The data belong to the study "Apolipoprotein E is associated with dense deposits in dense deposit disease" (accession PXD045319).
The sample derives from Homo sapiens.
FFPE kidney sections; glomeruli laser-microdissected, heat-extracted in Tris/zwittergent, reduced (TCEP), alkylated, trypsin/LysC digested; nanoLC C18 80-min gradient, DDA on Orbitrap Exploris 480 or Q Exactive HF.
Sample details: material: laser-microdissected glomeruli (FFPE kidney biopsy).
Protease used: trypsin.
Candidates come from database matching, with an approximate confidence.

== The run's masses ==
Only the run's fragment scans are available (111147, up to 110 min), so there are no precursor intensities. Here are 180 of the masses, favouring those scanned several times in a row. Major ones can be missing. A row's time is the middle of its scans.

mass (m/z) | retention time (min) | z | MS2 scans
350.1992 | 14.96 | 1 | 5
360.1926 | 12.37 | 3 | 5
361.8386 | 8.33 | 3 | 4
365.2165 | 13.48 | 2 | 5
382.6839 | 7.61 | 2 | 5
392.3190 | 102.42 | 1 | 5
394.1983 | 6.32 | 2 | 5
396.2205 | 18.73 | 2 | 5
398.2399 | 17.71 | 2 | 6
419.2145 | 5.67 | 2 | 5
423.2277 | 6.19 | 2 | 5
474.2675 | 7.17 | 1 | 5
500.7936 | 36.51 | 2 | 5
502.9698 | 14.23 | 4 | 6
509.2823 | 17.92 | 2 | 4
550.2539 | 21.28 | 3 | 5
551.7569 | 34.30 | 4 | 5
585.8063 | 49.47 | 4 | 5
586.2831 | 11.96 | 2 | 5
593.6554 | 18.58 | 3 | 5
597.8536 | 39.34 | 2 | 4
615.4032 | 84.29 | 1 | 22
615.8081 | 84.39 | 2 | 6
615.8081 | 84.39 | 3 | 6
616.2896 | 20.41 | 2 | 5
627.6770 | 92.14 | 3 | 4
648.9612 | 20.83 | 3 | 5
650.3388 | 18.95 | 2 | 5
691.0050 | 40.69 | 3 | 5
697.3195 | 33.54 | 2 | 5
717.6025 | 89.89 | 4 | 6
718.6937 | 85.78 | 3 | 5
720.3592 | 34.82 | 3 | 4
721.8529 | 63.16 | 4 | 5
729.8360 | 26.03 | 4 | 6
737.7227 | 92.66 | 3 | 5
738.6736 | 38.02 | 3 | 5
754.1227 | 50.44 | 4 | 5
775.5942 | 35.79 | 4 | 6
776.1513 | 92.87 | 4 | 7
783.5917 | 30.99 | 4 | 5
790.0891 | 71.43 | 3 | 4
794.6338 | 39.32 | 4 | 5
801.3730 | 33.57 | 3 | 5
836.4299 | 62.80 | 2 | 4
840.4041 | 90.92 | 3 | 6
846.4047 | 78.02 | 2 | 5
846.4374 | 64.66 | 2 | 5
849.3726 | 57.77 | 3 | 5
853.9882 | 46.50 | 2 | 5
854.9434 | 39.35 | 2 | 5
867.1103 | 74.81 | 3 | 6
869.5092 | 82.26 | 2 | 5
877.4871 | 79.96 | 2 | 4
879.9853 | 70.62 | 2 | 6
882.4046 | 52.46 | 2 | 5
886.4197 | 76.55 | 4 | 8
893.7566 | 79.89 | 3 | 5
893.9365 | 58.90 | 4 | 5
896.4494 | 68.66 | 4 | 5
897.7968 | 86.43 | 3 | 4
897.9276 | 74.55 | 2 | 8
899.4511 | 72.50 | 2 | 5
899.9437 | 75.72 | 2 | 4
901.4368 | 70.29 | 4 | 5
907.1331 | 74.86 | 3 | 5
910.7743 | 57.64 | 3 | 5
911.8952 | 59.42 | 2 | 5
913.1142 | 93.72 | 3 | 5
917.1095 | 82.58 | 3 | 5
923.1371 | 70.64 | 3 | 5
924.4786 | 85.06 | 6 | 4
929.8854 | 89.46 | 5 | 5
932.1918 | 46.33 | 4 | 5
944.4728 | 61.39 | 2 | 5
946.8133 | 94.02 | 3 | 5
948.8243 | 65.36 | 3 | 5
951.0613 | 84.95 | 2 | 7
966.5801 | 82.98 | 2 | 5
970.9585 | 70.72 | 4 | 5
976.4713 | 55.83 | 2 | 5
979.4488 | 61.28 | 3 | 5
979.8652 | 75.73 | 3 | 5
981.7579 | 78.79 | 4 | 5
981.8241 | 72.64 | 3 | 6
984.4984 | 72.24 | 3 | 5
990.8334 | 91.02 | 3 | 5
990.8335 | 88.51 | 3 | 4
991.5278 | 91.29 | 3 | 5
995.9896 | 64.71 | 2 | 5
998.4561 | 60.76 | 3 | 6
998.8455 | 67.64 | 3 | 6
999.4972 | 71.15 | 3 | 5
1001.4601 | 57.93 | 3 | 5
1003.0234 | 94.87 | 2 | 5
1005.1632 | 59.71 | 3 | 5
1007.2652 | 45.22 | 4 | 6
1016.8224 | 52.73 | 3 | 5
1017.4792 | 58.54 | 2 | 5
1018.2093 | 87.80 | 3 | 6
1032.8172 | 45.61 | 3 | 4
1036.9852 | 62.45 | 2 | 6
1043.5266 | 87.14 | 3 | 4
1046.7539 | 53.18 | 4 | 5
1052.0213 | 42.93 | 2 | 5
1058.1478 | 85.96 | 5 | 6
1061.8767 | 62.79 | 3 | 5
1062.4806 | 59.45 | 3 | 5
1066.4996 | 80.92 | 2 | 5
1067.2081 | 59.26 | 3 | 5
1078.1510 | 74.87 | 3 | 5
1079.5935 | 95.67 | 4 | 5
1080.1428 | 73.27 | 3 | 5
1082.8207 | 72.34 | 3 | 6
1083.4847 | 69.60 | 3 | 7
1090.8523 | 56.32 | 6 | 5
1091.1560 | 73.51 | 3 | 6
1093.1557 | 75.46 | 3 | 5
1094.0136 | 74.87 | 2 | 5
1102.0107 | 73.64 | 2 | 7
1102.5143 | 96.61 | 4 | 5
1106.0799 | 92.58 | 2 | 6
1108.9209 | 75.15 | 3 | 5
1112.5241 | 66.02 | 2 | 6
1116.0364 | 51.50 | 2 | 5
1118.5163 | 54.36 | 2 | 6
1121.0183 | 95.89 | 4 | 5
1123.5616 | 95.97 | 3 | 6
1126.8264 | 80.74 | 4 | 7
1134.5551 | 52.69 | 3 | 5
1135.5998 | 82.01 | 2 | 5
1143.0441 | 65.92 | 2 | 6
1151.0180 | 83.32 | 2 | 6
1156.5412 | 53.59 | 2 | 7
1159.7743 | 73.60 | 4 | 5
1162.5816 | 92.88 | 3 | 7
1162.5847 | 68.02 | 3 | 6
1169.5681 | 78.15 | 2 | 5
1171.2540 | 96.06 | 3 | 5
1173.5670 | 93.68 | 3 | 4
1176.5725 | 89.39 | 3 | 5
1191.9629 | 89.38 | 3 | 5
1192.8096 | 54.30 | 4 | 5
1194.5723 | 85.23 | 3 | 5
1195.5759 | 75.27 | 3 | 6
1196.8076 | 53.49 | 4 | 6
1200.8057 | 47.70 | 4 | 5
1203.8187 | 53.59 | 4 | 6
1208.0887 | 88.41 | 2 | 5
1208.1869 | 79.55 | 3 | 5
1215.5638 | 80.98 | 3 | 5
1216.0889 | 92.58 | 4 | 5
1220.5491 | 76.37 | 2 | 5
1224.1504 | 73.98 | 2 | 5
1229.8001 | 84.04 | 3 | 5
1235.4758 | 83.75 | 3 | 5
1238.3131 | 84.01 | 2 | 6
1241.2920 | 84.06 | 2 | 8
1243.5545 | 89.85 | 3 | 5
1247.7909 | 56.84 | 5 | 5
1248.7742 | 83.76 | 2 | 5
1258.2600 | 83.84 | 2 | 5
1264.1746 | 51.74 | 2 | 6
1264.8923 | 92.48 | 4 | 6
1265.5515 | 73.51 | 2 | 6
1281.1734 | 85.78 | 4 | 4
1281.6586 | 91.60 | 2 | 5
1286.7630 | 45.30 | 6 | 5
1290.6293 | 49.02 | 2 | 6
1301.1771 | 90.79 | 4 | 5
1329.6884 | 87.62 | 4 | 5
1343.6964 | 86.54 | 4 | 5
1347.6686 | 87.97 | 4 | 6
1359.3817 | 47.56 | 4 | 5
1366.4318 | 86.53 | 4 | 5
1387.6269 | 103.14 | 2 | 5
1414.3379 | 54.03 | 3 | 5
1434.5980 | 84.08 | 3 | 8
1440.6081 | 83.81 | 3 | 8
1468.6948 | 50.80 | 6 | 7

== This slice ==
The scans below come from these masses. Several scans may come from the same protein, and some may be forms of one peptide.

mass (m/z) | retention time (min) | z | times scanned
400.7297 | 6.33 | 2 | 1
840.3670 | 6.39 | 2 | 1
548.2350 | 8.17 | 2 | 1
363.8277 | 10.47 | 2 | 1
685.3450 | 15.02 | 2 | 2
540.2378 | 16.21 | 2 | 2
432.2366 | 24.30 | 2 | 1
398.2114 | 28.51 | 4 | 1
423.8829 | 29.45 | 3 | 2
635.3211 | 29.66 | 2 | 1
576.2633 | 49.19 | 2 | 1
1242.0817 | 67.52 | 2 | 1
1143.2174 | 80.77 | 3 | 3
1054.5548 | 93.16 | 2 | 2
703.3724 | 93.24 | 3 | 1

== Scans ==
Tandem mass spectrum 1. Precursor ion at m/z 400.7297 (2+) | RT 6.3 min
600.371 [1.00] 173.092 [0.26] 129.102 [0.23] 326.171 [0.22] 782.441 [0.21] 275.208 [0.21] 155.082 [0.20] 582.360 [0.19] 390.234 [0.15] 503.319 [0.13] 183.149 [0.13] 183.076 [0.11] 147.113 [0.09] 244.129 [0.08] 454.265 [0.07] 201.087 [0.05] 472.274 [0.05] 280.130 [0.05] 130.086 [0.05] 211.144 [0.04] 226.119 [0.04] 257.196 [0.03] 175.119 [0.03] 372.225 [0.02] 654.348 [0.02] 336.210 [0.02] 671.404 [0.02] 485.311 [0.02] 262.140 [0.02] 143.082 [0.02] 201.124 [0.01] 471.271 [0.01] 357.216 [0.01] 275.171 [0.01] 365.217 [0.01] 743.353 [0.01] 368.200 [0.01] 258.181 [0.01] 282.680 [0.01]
Candidate sequences:
* EAPIDKK [99%]
Annotated peaks:
147.113,y1
275.208,y2
390.234,y3
503.319,y4
600.371,y5
671.404,y6
336.210,y6²⁺
201.087,b2
654.348,b6
129.102,y1-H2O
130.086,y1-NH3
257.196,y2-H2O
258.181,y2-NH3
372.225,y3-H2O
485.311,y4-H2O
582.360,y5-H2O
183.076,b2-H2O
280.130,b3-H2O
173.092,a2
183.149,internal-PI-CO
211.144,internal-PI
244.129,internal-DK
326.171,internal-PID
357.216,internal-IDK
454.265,internal-PIDK

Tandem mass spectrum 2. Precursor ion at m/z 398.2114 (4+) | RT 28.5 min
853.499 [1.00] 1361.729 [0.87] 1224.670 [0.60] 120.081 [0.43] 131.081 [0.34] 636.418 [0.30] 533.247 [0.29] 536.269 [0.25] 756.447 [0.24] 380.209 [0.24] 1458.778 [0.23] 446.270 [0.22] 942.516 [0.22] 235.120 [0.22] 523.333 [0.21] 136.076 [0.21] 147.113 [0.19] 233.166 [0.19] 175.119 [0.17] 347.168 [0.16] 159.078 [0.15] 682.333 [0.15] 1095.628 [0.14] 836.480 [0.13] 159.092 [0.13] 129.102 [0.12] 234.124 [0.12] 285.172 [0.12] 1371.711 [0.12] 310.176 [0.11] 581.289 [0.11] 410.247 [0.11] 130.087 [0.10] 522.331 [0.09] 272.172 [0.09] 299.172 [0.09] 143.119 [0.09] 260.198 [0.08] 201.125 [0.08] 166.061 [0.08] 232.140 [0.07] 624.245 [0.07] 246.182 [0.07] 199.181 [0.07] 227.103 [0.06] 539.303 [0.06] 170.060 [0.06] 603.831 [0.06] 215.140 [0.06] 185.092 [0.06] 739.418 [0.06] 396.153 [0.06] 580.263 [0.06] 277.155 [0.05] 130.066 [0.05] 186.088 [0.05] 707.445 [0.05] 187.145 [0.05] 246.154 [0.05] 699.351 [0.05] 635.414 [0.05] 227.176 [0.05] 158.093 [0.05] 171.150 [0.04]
Candidate sequences:
* MPHEELPSLQRPR [99%]
Annotated peaks:
175.119,y1
272.172,y2
756.447,y6
853.499,y7
285.172,y7³⁺
1095.628,y9
1224.670,y10
1361.729,y11
1458.778,y12
624.245,b5
158.093,y1-NH3
539.303,y4-NH3
739.418,y6-NH3
836.480,y7-NH3
603.831,y10-H2O²⁺
699.351,b12-H2O²⁺
396.153,internal-HEE

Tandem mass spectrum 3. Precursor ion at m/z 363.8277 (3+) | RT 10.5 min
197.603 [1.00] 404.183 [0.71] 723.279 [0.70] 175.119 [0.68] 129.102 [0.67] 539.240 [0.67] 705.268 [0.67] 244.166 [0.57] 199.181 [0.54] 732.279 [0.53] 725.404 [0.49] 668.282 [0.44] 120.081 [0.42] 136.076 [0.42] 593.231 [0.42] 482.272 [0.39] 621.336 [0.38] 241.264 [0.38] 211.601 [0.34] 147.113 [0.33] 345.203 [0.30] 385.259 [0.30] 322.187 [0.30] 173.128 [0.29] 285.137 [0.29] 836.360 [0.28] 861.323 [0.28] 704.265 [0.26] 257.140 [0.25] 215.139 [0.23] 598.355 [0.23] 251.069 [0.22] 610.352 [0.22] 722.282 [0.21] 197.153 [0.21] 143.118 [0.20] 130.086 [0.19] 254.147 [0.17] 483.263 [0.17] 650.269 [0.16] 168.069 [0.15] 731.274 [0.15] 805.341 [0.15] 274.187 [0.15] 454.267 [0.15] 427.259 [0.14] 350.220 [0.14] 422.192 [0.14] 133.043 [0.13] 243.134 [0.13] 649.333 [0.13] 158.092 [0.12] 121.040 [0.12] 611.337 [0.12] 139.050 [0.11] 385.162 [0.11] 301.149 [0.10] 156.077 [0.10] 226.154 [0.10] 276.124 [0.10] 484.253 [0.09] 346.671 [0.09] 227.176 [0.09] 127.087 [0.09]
Candidate sequences:
* HFHEGC[+57.0215]FR [99%]
Annotated peaks:
175.119,y1
322.187,y2
539.240,y4
668.282,y5
805.341,y6
285.137,b2
422.192,b3
211.601,b3²⁺
276.124,b4²⁺
158.092,y1-NH3
650.269,y5-H2O
404.183,b3-H2O
257.140,a2
120.081,imm F
133.043,imm C(cam)

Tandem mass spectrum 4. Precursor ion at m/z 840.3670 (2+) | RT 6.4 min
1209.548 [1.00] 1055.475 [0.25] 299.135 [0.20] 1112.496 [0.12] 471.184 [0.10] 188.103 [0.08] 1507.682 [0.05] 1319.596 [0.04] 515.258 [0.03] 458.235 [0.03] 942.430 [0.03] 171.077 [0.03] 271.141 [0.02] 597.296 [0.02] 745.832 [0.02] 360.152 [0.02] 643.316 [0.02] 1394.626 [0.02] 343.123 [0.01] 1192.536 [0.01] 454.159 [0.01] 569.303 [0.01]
Candidate sequences:
* GDP[+15.9949]GQPGP[+15.9949]P[+15.9949]GEQGP[+15.9949]P[+15.9949]GR [75%]
Annotated peaks:
458.235,y4
515.258,y5
643.316,y6
942.430,y9
1055.475,y10
1112.496,y11
1209.548,y12
1394.626,y14
1507.682,y15
343.123,b4
471.184,b5
1319.596,y13-H2O
745.832,y15-NH3²⁺
454.159,b5-NH3
171.077,internal-P[+15.9949]G
299.135,internal-P[+15.9949]GQ

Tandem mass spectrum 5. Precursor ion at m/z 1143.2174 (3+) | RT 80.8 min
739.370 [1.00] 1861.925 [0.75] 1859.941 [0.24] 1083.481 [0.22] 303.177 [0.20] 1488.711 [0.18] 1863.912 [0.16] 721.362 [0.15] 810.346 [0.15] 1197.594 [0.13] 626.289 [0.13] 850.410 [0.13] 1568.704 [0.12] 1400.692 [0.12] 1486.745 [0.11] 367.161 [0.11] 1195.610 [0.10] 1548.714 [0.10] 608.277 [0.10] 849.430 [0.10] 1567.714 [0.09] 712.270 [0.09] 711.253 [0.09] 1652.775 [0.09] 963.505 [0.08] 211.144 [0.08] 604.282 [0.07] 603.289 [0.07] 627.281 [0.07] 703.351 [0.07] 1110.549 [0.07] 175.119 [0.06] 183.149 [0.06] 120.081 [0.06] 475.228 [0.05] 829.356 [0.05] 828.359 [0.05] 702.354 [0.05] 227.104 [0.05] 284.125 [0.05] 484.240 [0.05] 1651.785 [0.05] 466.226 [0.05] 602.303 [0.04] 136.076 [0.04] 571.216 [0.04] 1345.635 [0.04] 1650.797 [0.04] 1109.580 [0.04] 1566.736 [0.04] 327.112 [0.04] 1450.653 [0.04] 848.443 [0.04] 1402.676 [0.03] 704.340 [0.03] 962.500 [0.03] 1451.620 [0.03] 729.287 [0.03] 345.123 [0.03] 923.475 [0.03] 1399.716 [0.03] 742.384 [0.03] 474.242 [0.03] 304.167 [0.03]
Candidate sequences:
* HSQTTAIPSC[+57.0215]PEGTVPLYSGFSFLFVQ[+0.9840]GN[+0.9840]QR [65%]
* HSQTTAIPSC[+57.0215]PEGTVPLYSGFSFLFVQ[+0.9840]GNQ[+0.9840]R [5%]
The doubt is over which residue is modified.
Annotated peaks (top candidate):
175.119,y1
303.177,y2
475.228,y4
703.351,y6
850.410,y7
963.505,y8
1110.549,y9
1197.594,y10
1488.711,y13
1651.785,y14
1861.925,y16
626.289,b6
739.370,b7
923.475,b9
1083.481,b10
1566.736,b15
608.277,b6-H2O
721.362,b7-H2O
1450.653,b14-NH3
1548.714,b15-H2O
183.149,internal-IP-CO
211.144,internal-IP
227.104,internal-PE
284.125,internal-PEG
327.112,internal-PSC[+57.0215]-H2O
345.123,internal-PSC[+57.0215]
484.240,internal-PEGTV
571.216,internal-PSC[+57.0215]PE
120.081,imm F
136.076,imm Y
1652.775,y14+i

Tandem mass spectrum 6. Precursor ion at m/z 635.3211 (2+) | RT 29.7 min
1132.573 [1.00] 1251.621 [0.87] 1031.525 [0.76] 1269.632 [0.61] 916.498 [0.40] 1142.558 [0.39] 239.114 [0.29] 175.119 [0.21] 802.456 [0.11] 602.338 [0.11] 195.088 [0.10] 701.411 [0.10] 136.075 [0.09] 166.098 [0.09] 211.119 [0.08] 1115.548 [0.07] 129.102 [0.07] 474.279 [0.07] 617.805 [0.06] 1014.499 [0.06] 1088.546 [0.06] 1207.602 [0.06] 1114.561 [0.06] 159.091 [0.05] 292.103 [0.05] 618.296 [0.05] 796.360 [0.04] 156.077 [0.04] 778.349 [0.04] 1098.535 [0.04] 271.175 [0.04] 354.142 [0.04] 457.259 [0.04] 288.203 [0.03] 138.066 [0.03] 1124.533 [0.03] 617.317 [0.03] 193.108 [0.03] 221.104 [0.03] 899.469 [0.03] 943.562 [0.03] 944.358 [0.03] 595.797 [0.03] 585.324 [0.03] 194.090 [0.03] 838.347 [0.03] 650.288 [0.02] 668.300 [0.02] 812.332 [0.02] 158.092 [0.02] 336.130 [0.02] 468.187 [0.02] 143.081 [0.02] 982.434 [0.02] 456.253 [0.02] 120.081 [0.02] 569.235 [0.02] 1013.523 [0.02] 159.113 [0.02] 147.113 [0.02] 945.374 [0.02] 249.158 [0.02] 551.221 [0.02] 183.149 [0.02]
Candidate sequences:
* HTDNTVQWLR [99%]
Annotated peaks:
175.119,y1
288.203,y2
474.279,y3
602.338,y4
701.411,y5
802.456,y6
916.498,y7
1031.525,y8
1132.573,y9
239.114,b2
354.142,b3
468.187,b4
569.235,b5
668.300,b6
796.360,b7
982.434,b8
158.092,y1-NH3
271.175,y2-NH3
457.259,y3-NH3
899.469,y7-NH3
1013.523,y8-H2O
1014.499,y8-NH3
1114.561,y9-H2O
1115.548,y9-NH3
221.104,b2-H2O
336.130,b3-H2O
551.221,b5-H2O
650.288,b6-H2O
778.349,b7-H2O
211.119,a2
1269.632,parent
159.091,imm W

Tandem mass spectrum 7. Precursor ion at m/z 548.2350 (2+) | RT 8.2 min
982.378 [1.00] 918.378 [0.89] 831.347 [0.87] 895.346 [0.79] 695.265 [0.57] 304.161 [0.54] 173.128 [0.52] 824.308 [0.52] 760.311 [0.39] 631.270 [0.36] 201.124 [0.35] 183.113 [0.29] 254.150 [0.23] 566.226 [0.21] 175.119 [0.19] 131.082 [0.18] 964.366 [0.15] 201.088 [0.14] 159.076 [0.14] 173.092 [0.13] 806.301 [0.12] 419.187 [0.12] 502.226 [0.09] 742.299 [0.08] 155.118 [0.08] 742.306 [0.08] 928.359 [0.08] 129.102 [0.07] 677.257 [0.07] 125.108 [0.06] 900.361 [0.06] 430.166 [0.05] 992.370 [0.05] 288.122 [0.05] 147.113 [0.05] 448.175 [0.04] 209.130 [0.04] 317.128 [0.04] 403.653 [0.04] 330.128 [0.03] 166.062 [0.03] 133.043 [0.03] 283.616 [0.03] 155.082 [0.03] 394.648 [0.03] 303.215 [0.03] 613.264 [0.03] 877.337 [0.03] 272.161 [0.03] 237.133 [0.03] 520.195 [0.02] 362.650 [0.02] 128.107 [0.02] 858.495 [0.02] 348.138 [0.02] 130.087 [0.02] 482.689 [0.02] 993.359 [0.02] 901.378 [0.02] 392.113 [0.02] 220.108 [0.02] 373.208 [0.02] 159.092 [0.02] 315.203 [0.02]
Candidate sequences:
* LSAEEM[+15.9949]DER [99%]
Annotated peaks:
175.119,y1
304.161,y2
419.187,y3
566.226,y4
283.616,y4²⁺
695.265,y5
348.138,y5²⁺
824.308,y6
895.346,y7
448.175,y7²⁺
982.378,y8
201.124,b2
272.161,b3
502.226,y4-CH4SO
631.270,y5-CH4SO
677.257,y5-H2O
760.311,y6-CH4SO
806.301,y6-H2O
403.653,y6-H2O²⁺
831.347,y7-CH4SO
877.337,y7-H2O
918.378,y8-CH4SO
964.366,y8-H2O
482.689,y8-H2O²⁺
183.113,b2-H2O
254.150,b3-H2O
173.128,a2
131.082,internal-SA-CO
159.076,internal-SA
173.092,internal-AE-CO
201.088,internal-AE
330.128,internal-AEE
392.113,internal-EM[+15.9949]D

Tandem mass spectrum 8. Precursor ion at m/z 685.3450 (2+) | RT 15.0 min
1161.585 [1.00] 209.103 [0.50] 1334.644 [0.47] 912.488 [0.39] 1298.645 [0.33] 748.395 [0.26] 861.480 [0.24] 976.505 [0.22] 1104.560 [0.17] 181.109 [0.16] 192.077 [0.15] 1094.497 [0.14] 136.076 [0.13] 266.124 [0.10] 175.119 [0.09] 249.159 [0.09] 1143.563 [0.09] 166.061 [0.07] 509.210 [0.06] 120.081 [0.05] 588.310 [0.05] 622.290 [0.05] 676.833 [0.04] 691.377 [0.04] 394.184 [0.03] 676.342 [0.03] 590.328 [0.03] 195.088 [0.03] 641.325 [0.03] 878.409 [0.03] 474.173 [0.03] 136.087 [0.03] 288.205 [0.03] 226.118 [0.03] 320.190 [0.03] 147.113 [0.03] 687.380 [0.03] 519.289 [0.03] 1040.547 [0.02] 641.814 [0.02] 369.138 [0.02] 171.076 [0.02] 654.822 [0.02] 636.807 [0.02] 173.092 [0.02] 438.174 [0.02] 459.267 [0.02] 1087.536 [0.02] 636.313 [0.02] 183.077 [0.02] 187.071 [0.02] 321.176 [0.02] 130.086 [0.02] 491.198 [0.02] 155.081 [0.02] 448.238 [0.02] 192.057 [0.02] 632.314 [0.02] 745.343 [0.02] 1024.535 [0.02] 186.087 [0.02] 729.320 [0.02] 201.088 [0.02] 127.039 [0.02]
Candidate sequences:
* AHNEGLANSTSIR [70%]
Annotated peaks:
175.119,y1
288.205,y2
748.395,y7
861.480,y8
1161.585,y11
1298.645,y12
209.103,b2
509.210,b5
622.290,b6
491.198,b5-H2O
181.109,a2
676.342,parent-H2O²⁺
676.833,parent-NH3²⁺
186.087,internal-AN
187.071,internal-EG
438.174,internal-HNEG

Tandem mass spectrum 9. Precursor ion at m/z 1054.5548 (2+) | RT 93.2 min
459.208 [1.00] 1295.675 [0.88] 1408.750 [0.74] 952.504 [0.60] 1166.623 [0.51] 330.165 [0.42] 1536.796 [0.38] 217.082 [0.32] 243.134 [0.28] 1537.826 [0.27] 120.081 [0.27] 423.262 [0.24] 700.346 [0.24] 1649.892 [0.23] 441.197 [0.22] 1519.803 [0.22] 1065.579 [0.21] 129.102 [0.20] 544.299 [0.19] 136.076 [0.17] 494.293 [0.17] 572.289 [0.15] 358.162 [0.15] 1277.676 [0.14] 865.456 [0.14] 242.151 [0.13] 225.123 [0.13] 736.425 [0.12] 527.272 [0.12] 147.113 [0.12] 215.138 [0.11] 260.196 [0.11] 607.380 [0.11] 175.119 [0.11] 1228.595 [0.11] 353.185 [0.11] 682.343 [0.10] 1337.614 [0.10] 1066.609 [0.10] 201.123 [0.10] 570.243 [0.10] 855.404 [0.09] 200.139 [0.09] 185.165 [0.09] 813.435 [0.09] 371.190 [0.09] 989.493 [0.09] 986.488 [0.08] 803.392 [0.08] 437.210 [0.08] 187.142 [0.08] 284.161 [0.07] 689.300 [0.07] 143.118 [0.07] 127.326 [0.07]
Candidate sequences:
* TDLEIQLETLSEELAYLK [99%]
Annotated peaks:
147.113,y1
260.196,y2
423.262,y3
494.293,y4
607.380,y5
736.425,y6
865.456,y7
952.504,y8
1065.579,y9
1166.623,y10
1295.675,y11
1408.750,y12
1536.796,y13
1649.892,y14
217.082,b2
330.165,b3
459.208,b4
572.289,b5
700.346,b6
813.435,b7
129.102,y1-H2O
1277.676,y11-H2O
1519.803,y13-NH3
441.197,b4-H2O
682.343,b6-H2O
544.299,a5
187.142,internal-TL-CO
201.123,internal-LS
215.138,internal-TL
225.123,internal-LE-H2O
242.151,internal-IQ
243.134,internal-LE
358.162,internal-DLE
371.190,internal-EIQ
136.076,imm Y

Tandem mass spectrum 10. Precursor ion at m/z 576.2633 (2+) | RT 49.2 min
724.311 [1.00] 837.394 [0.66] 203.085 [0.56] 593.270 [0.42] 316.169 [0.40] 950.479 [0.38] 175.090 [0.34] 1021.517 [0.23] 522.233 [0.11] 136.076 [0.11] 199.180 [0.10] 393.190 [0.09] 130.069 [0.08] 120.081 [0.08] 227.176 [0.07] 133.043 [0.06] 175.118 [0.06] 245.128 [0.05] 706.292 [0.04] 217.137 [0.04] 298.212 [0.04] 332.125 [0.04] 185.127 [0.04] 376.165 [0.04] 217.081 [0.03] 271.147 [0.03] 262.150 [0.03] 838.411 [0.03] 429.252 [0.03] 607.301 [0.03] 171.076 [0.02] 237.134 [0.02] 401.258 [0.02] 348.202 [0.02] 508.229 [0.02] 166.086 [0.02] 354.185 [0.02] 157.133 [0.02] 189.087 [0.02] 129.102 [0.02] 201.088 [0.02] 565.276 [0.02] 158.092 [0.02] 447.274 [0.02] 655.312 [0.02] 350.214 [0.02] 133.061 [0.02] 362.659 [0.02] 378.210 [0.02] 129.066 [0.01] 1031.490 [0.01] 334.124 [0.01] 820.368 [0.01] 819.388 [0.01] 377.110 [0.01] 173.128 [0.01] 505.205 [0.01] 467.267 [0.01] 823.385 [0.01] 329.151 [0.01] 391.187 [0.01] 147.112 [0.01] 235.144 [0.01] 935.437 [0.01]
Candidate sequences:
* TDC[+57.0215]PIHVYF [95%]
Annotated peaks:
166.086,y1
329.151,y2
565.276,y4
935.437,y7
217.081,b2
377.110,b3
724.311,b6
362.659,b6²⁺
823.385,b7
706.292,b6-H2O
189.087,a2
348.202,internal-PIH
447.274,internal-PIHV
120.081,imm F
133.043,imm C(cam)
136.076,imm Y

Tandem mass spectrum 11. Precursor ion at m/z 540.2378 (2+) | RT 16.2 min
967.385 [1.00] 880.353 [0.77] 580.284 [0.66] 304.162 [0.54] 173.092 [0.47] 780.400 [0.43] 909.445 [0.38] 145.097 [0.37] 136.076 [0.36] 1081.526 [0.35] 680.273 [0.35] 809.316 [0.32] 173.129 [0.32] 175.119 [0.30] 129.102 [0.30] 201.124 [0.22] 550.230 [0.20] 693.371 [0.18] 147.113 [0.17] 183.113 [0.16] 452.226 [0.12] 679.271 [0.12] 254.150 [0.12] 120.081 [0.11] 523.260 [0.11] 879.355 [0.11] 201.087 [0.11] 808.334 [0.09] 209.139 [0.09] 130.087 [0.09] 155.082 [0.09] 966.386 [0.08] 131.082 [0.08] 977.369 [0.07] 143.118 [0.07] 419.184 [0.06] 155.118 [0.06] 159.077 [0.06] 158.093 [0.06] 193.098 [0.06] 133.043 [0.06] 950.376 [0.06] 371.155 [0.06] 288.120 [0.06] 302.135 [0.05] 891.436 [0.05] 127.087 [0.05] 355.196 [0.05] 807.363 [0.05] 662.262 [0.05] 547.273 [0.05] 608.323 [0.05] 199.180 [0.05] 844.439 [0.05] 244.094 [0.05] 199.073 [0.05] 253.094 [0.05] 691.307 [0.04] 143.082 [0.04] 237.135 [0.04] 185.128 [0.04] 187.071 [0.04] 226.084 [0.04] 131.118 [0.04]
Against scan 7, this peptide measures about 15.99 Da lighter. The peaks in common include that scan's b2, y1 and y2. Shifted by that mass: scan 7's y4 to 550.230, y5 to 679.271, y7 to 879.355, y8 to 966.386.
Candidate sequences:
* LSAEEMDER [99%]
Annotated peaks:
175.119,y1
304.162,y2
550.230,y4
679.271,y5
879.355,y7
966.386,y8
201.124,b2
158.093,y1-NH3
183.113,b2-H2O
254.150,b3-H2O
173.129,a2
288.120,internal-SAE

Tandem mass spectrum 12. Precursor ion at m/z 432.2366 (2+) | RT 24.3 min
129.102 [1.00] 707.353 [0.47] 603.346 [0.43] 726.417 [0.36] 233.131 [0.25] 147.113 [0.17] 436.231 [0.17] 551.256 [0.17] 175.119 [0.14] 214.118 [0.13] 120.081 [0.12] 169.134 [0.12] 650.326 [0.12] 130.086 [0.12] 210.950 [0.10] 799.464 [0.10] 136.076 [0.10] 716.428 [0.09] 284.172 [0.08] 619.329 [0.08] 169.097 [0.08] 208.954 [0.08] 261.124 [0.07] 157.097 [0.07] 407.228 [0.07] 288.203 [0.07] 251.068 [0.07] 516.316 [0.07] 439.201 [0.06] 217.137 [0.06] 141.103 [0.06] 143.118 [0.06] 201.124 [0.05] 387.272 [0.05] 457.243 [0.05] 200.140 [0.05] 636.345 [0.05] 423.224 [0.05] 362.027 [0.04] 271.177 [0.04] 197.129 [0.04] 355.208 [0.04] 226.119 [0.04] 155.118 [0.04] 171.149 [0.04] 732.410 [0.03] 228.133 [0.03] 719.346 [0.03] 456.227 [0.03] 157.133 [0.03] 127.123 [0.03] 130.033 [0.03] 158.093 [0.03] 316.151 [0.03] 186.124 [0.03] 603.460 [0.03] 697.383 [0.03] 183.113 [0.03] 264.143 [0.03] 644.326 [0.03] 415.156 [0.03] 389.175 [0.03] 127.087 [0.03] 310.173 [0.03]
Candidate sequences:
* M[+15.9949]LSEVLR [99%]
Annotated peaks:
175.119,y1
288.203,y2
387.272,y3
516.316,y4
603.346,y5
716.428,y6
261.124,b2
158.093,y1-NH3
271.177,y2-NH3
197.129,b2-CH4SO
233.131,a2
316.151,internal-SEV

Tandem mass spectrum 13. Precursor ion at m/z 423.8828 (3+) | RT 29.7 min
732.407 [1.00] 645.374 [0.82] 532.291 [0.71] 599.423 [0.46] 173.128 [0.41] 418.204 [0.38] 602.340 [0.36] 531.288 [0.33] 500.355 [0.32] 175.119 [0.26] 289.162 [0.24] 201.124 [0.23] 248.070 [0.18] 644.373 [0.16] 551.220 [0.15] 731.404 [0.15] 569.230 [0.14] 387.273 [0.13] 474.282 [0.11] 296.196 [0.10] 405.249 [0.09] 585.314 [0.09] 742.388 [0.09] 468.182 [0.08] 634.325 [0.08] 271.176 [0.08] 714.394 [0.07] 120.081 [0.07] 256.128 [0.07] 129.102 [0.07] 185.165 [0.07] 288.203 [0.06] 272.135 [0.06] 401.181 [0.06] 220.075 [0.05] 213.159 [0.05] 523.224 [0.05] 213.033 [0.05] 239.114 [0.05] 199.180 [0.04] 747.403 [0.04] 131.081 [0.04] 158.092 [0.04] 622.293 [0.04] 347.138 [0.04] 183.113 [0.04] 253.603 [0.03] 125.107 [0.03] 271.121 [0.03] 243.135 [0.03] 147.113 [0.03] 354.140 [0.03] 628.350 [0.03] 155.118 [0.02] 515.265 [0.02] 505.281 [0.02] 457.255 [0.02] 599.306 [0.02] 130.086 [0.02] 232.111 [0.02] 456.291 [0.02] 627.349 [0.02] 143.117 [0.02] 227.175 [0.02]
The same neutral mass as scan 6, at another charge and at about the same time. The peaks in common include scan 6's b2, b3, b4, b5, y1, y2, y3 and y4.
Candidate sequences:
* HTDNTVQWLR [99%]
Annotated peaks:
175.119,y1
288.203,y2
474.282,y3
602.340,y4
239.114,b2
354.140,b3
468.182,b4
569.230,b5
158.092,y1-NH3
271.176,y2-NH3
457.255,y3-NH3
585.314,y4-NH3
551.220,b5-H2O
418.204,parent-NH3³⁺
Probable second peptide in the scan: SC[+57.0215]VIVLR, 2+, precursor 423.75. Ions: b2 248.070, b3 347.138, y3 387.273, y4 500.355, y5 599.423

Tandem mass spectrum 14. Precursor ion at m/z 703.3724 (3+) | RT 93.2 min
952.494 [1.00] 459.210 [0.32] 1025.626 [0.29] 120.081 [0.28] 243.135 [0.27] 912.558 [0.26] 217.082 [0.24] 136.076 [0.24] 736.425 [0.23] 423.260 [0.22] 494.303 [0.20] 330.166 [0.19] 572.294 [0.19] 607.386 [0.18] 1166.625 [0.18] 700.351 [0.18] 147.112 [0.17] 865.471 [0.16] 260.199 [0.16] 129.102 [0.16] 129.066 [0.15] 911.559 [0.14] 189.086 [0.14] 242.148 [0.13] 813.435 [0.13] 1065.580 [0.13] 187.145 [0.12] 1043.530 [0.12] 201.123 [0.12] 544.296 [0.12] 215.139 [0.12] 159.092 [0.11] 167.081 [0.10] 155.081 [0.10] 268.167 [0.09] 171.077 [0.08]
The same neutral mass as scan 9, in a different charge state and at about the same time. Recurring here: that scan's y3, y4, y5, y6, y7, y8, y9 and y10.
Candidate sequences:
* TDLEIQLETLSEELAYLK [99%]
Annotated peaks:
147.112,y1
260.199,y2
423.260,y3
494.303,y4
607.386,y5
736.425,y6
865.471,y7
952.494,y8
1065.580,y9
1166.625,y10
217.082,b2
330.166,b3
459.210,b4
572.294,b5
700.351,b6
813.435,b7
1043.530,b9
129.102,y1-H2O
189.086,a2
544.296,a5
187.145,internal-TL-CO
201.123,internal-LS
215.139,internal-TL
242.148,internal-IQ
243.135,internal-LE
136.076,imm Y

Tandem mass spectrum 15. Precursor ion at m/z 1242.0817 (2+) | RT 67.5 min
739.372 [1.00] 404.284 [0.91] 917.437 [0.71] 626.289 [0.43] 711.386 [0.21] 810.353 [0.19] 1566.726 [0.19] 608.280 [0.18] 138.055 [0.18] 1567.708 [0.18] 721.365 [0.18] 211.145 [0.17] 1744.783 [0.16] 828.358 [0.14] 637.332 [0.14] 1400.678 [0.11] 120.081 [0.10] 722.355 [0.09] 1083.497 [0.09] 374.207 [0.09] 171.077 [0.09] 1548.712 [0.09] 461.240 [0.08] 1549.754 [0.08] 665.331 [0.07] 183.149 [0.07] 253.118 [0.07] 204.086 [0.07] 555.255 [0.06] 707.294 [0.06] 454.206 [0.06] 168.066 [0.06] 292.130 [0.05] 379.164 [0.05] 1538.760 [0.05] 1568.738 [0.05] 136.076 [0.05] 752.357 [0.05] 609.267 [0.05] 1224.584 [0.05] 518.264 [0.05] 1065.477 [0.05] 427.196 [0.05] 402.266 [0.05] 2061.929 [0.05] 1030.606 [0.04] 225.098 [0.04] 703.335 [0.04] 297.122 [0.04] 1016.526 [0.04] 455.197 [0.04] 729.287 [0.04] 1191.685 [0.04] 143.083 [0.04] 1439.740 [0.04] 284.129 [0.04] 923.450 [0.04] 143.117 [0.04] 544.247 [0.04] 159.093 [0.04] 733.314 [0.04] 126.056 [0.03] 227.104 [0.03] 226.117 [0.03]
Candidate sequences:
* HSQTTAIPSC[+57.0215]PEGTVPLYSGFSF [99%]
Annotated peaks:
253.118,y2
544.247,y5
707.294,y6
917.437,y8
1016.526,y9
1400.678,y13
1744.783,y16
225.098,b2
454.206,b4
555.255,b5
626.289,b6
739.372,b7
923.450,b9
1083.497,b10
1566.726,b15
608.280,b6-H2O
609.267,b6-NH3
721.365,b7-H2O
722.355,b7-NH3
1065.477,b10-H2O
1548.712,b15-H2O
183.149,internal-IP-CO
211.145,internal-IP
227.104,internal-PE
292.130,internal-SGF
374.207,internal-PLY
379.164,internal-SGFS
461.240,internal-PLYS
518.264,internal-PLYSG
665.331,internal-PLYSGF
120.081,imm F
136.076,imm Y

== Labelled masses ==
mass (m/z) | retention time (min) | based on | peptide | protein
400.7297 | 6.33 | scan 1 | EAPIDKK | MYL9 (or a close relative)
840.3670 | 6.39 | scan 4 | GDP[+15.9949]GQPGP[+15.9949]P[+15.9949]GEQGP[+15.9949]P[+15.9949]GR (uncertain) | COL4A3, if the peptide is right
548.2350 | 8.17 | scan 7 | LSAEEM[+15.9949]DER | IQGAP2
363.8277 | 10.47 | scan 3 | HFHEGC[+57.0215]FR | FHL3
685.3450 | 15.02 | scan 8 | AHNEGLANSTSIR (uncertain) | -
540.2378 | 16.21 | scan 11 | LSAEEMDER | IQGAP2
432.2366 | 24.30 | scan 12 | M[+15.9949]LSEVLR | PECAM1
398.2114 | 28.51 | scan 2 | MPHEELPSLQRPR | IQGAP2
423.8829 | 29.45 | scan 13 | HTDNTVQWLR | IQGAP2
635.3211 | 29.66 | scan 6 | HTDNTVQWLR | IQGAP2
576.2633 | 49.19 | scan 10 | TDC[+57.0215]PIHVYF | COL6A2
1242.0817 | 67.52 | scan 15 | HSQTTAIPSC[+57.0215]PEGTVPLYSGFSF | COL4A3
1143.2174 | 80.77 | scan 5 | HSQTTAIPSC[+57.0215]PEGTVPLYSGFSFLFVQ[+0.9840]GN[+0.9840]QR (uncertain) | COL4A3, if the peptide is right
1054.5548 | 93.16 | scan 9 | TDLEIQLETLSEELAYLK | KRT27 (or a close relative), a contaminant
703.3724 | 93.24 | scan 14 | TDLEIQLETLSEELAYLK | KRT27 (or a close relative), a contaminant

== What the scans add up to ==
- Scans 2, 6, 7, 11 and 13: 3 peptides of Ras GTPase-activating-like protein IQGAP2 (IQGAP2, Q13576). These scans cover residues 1-13, 23-31 and 109-118 of its 1575 residues.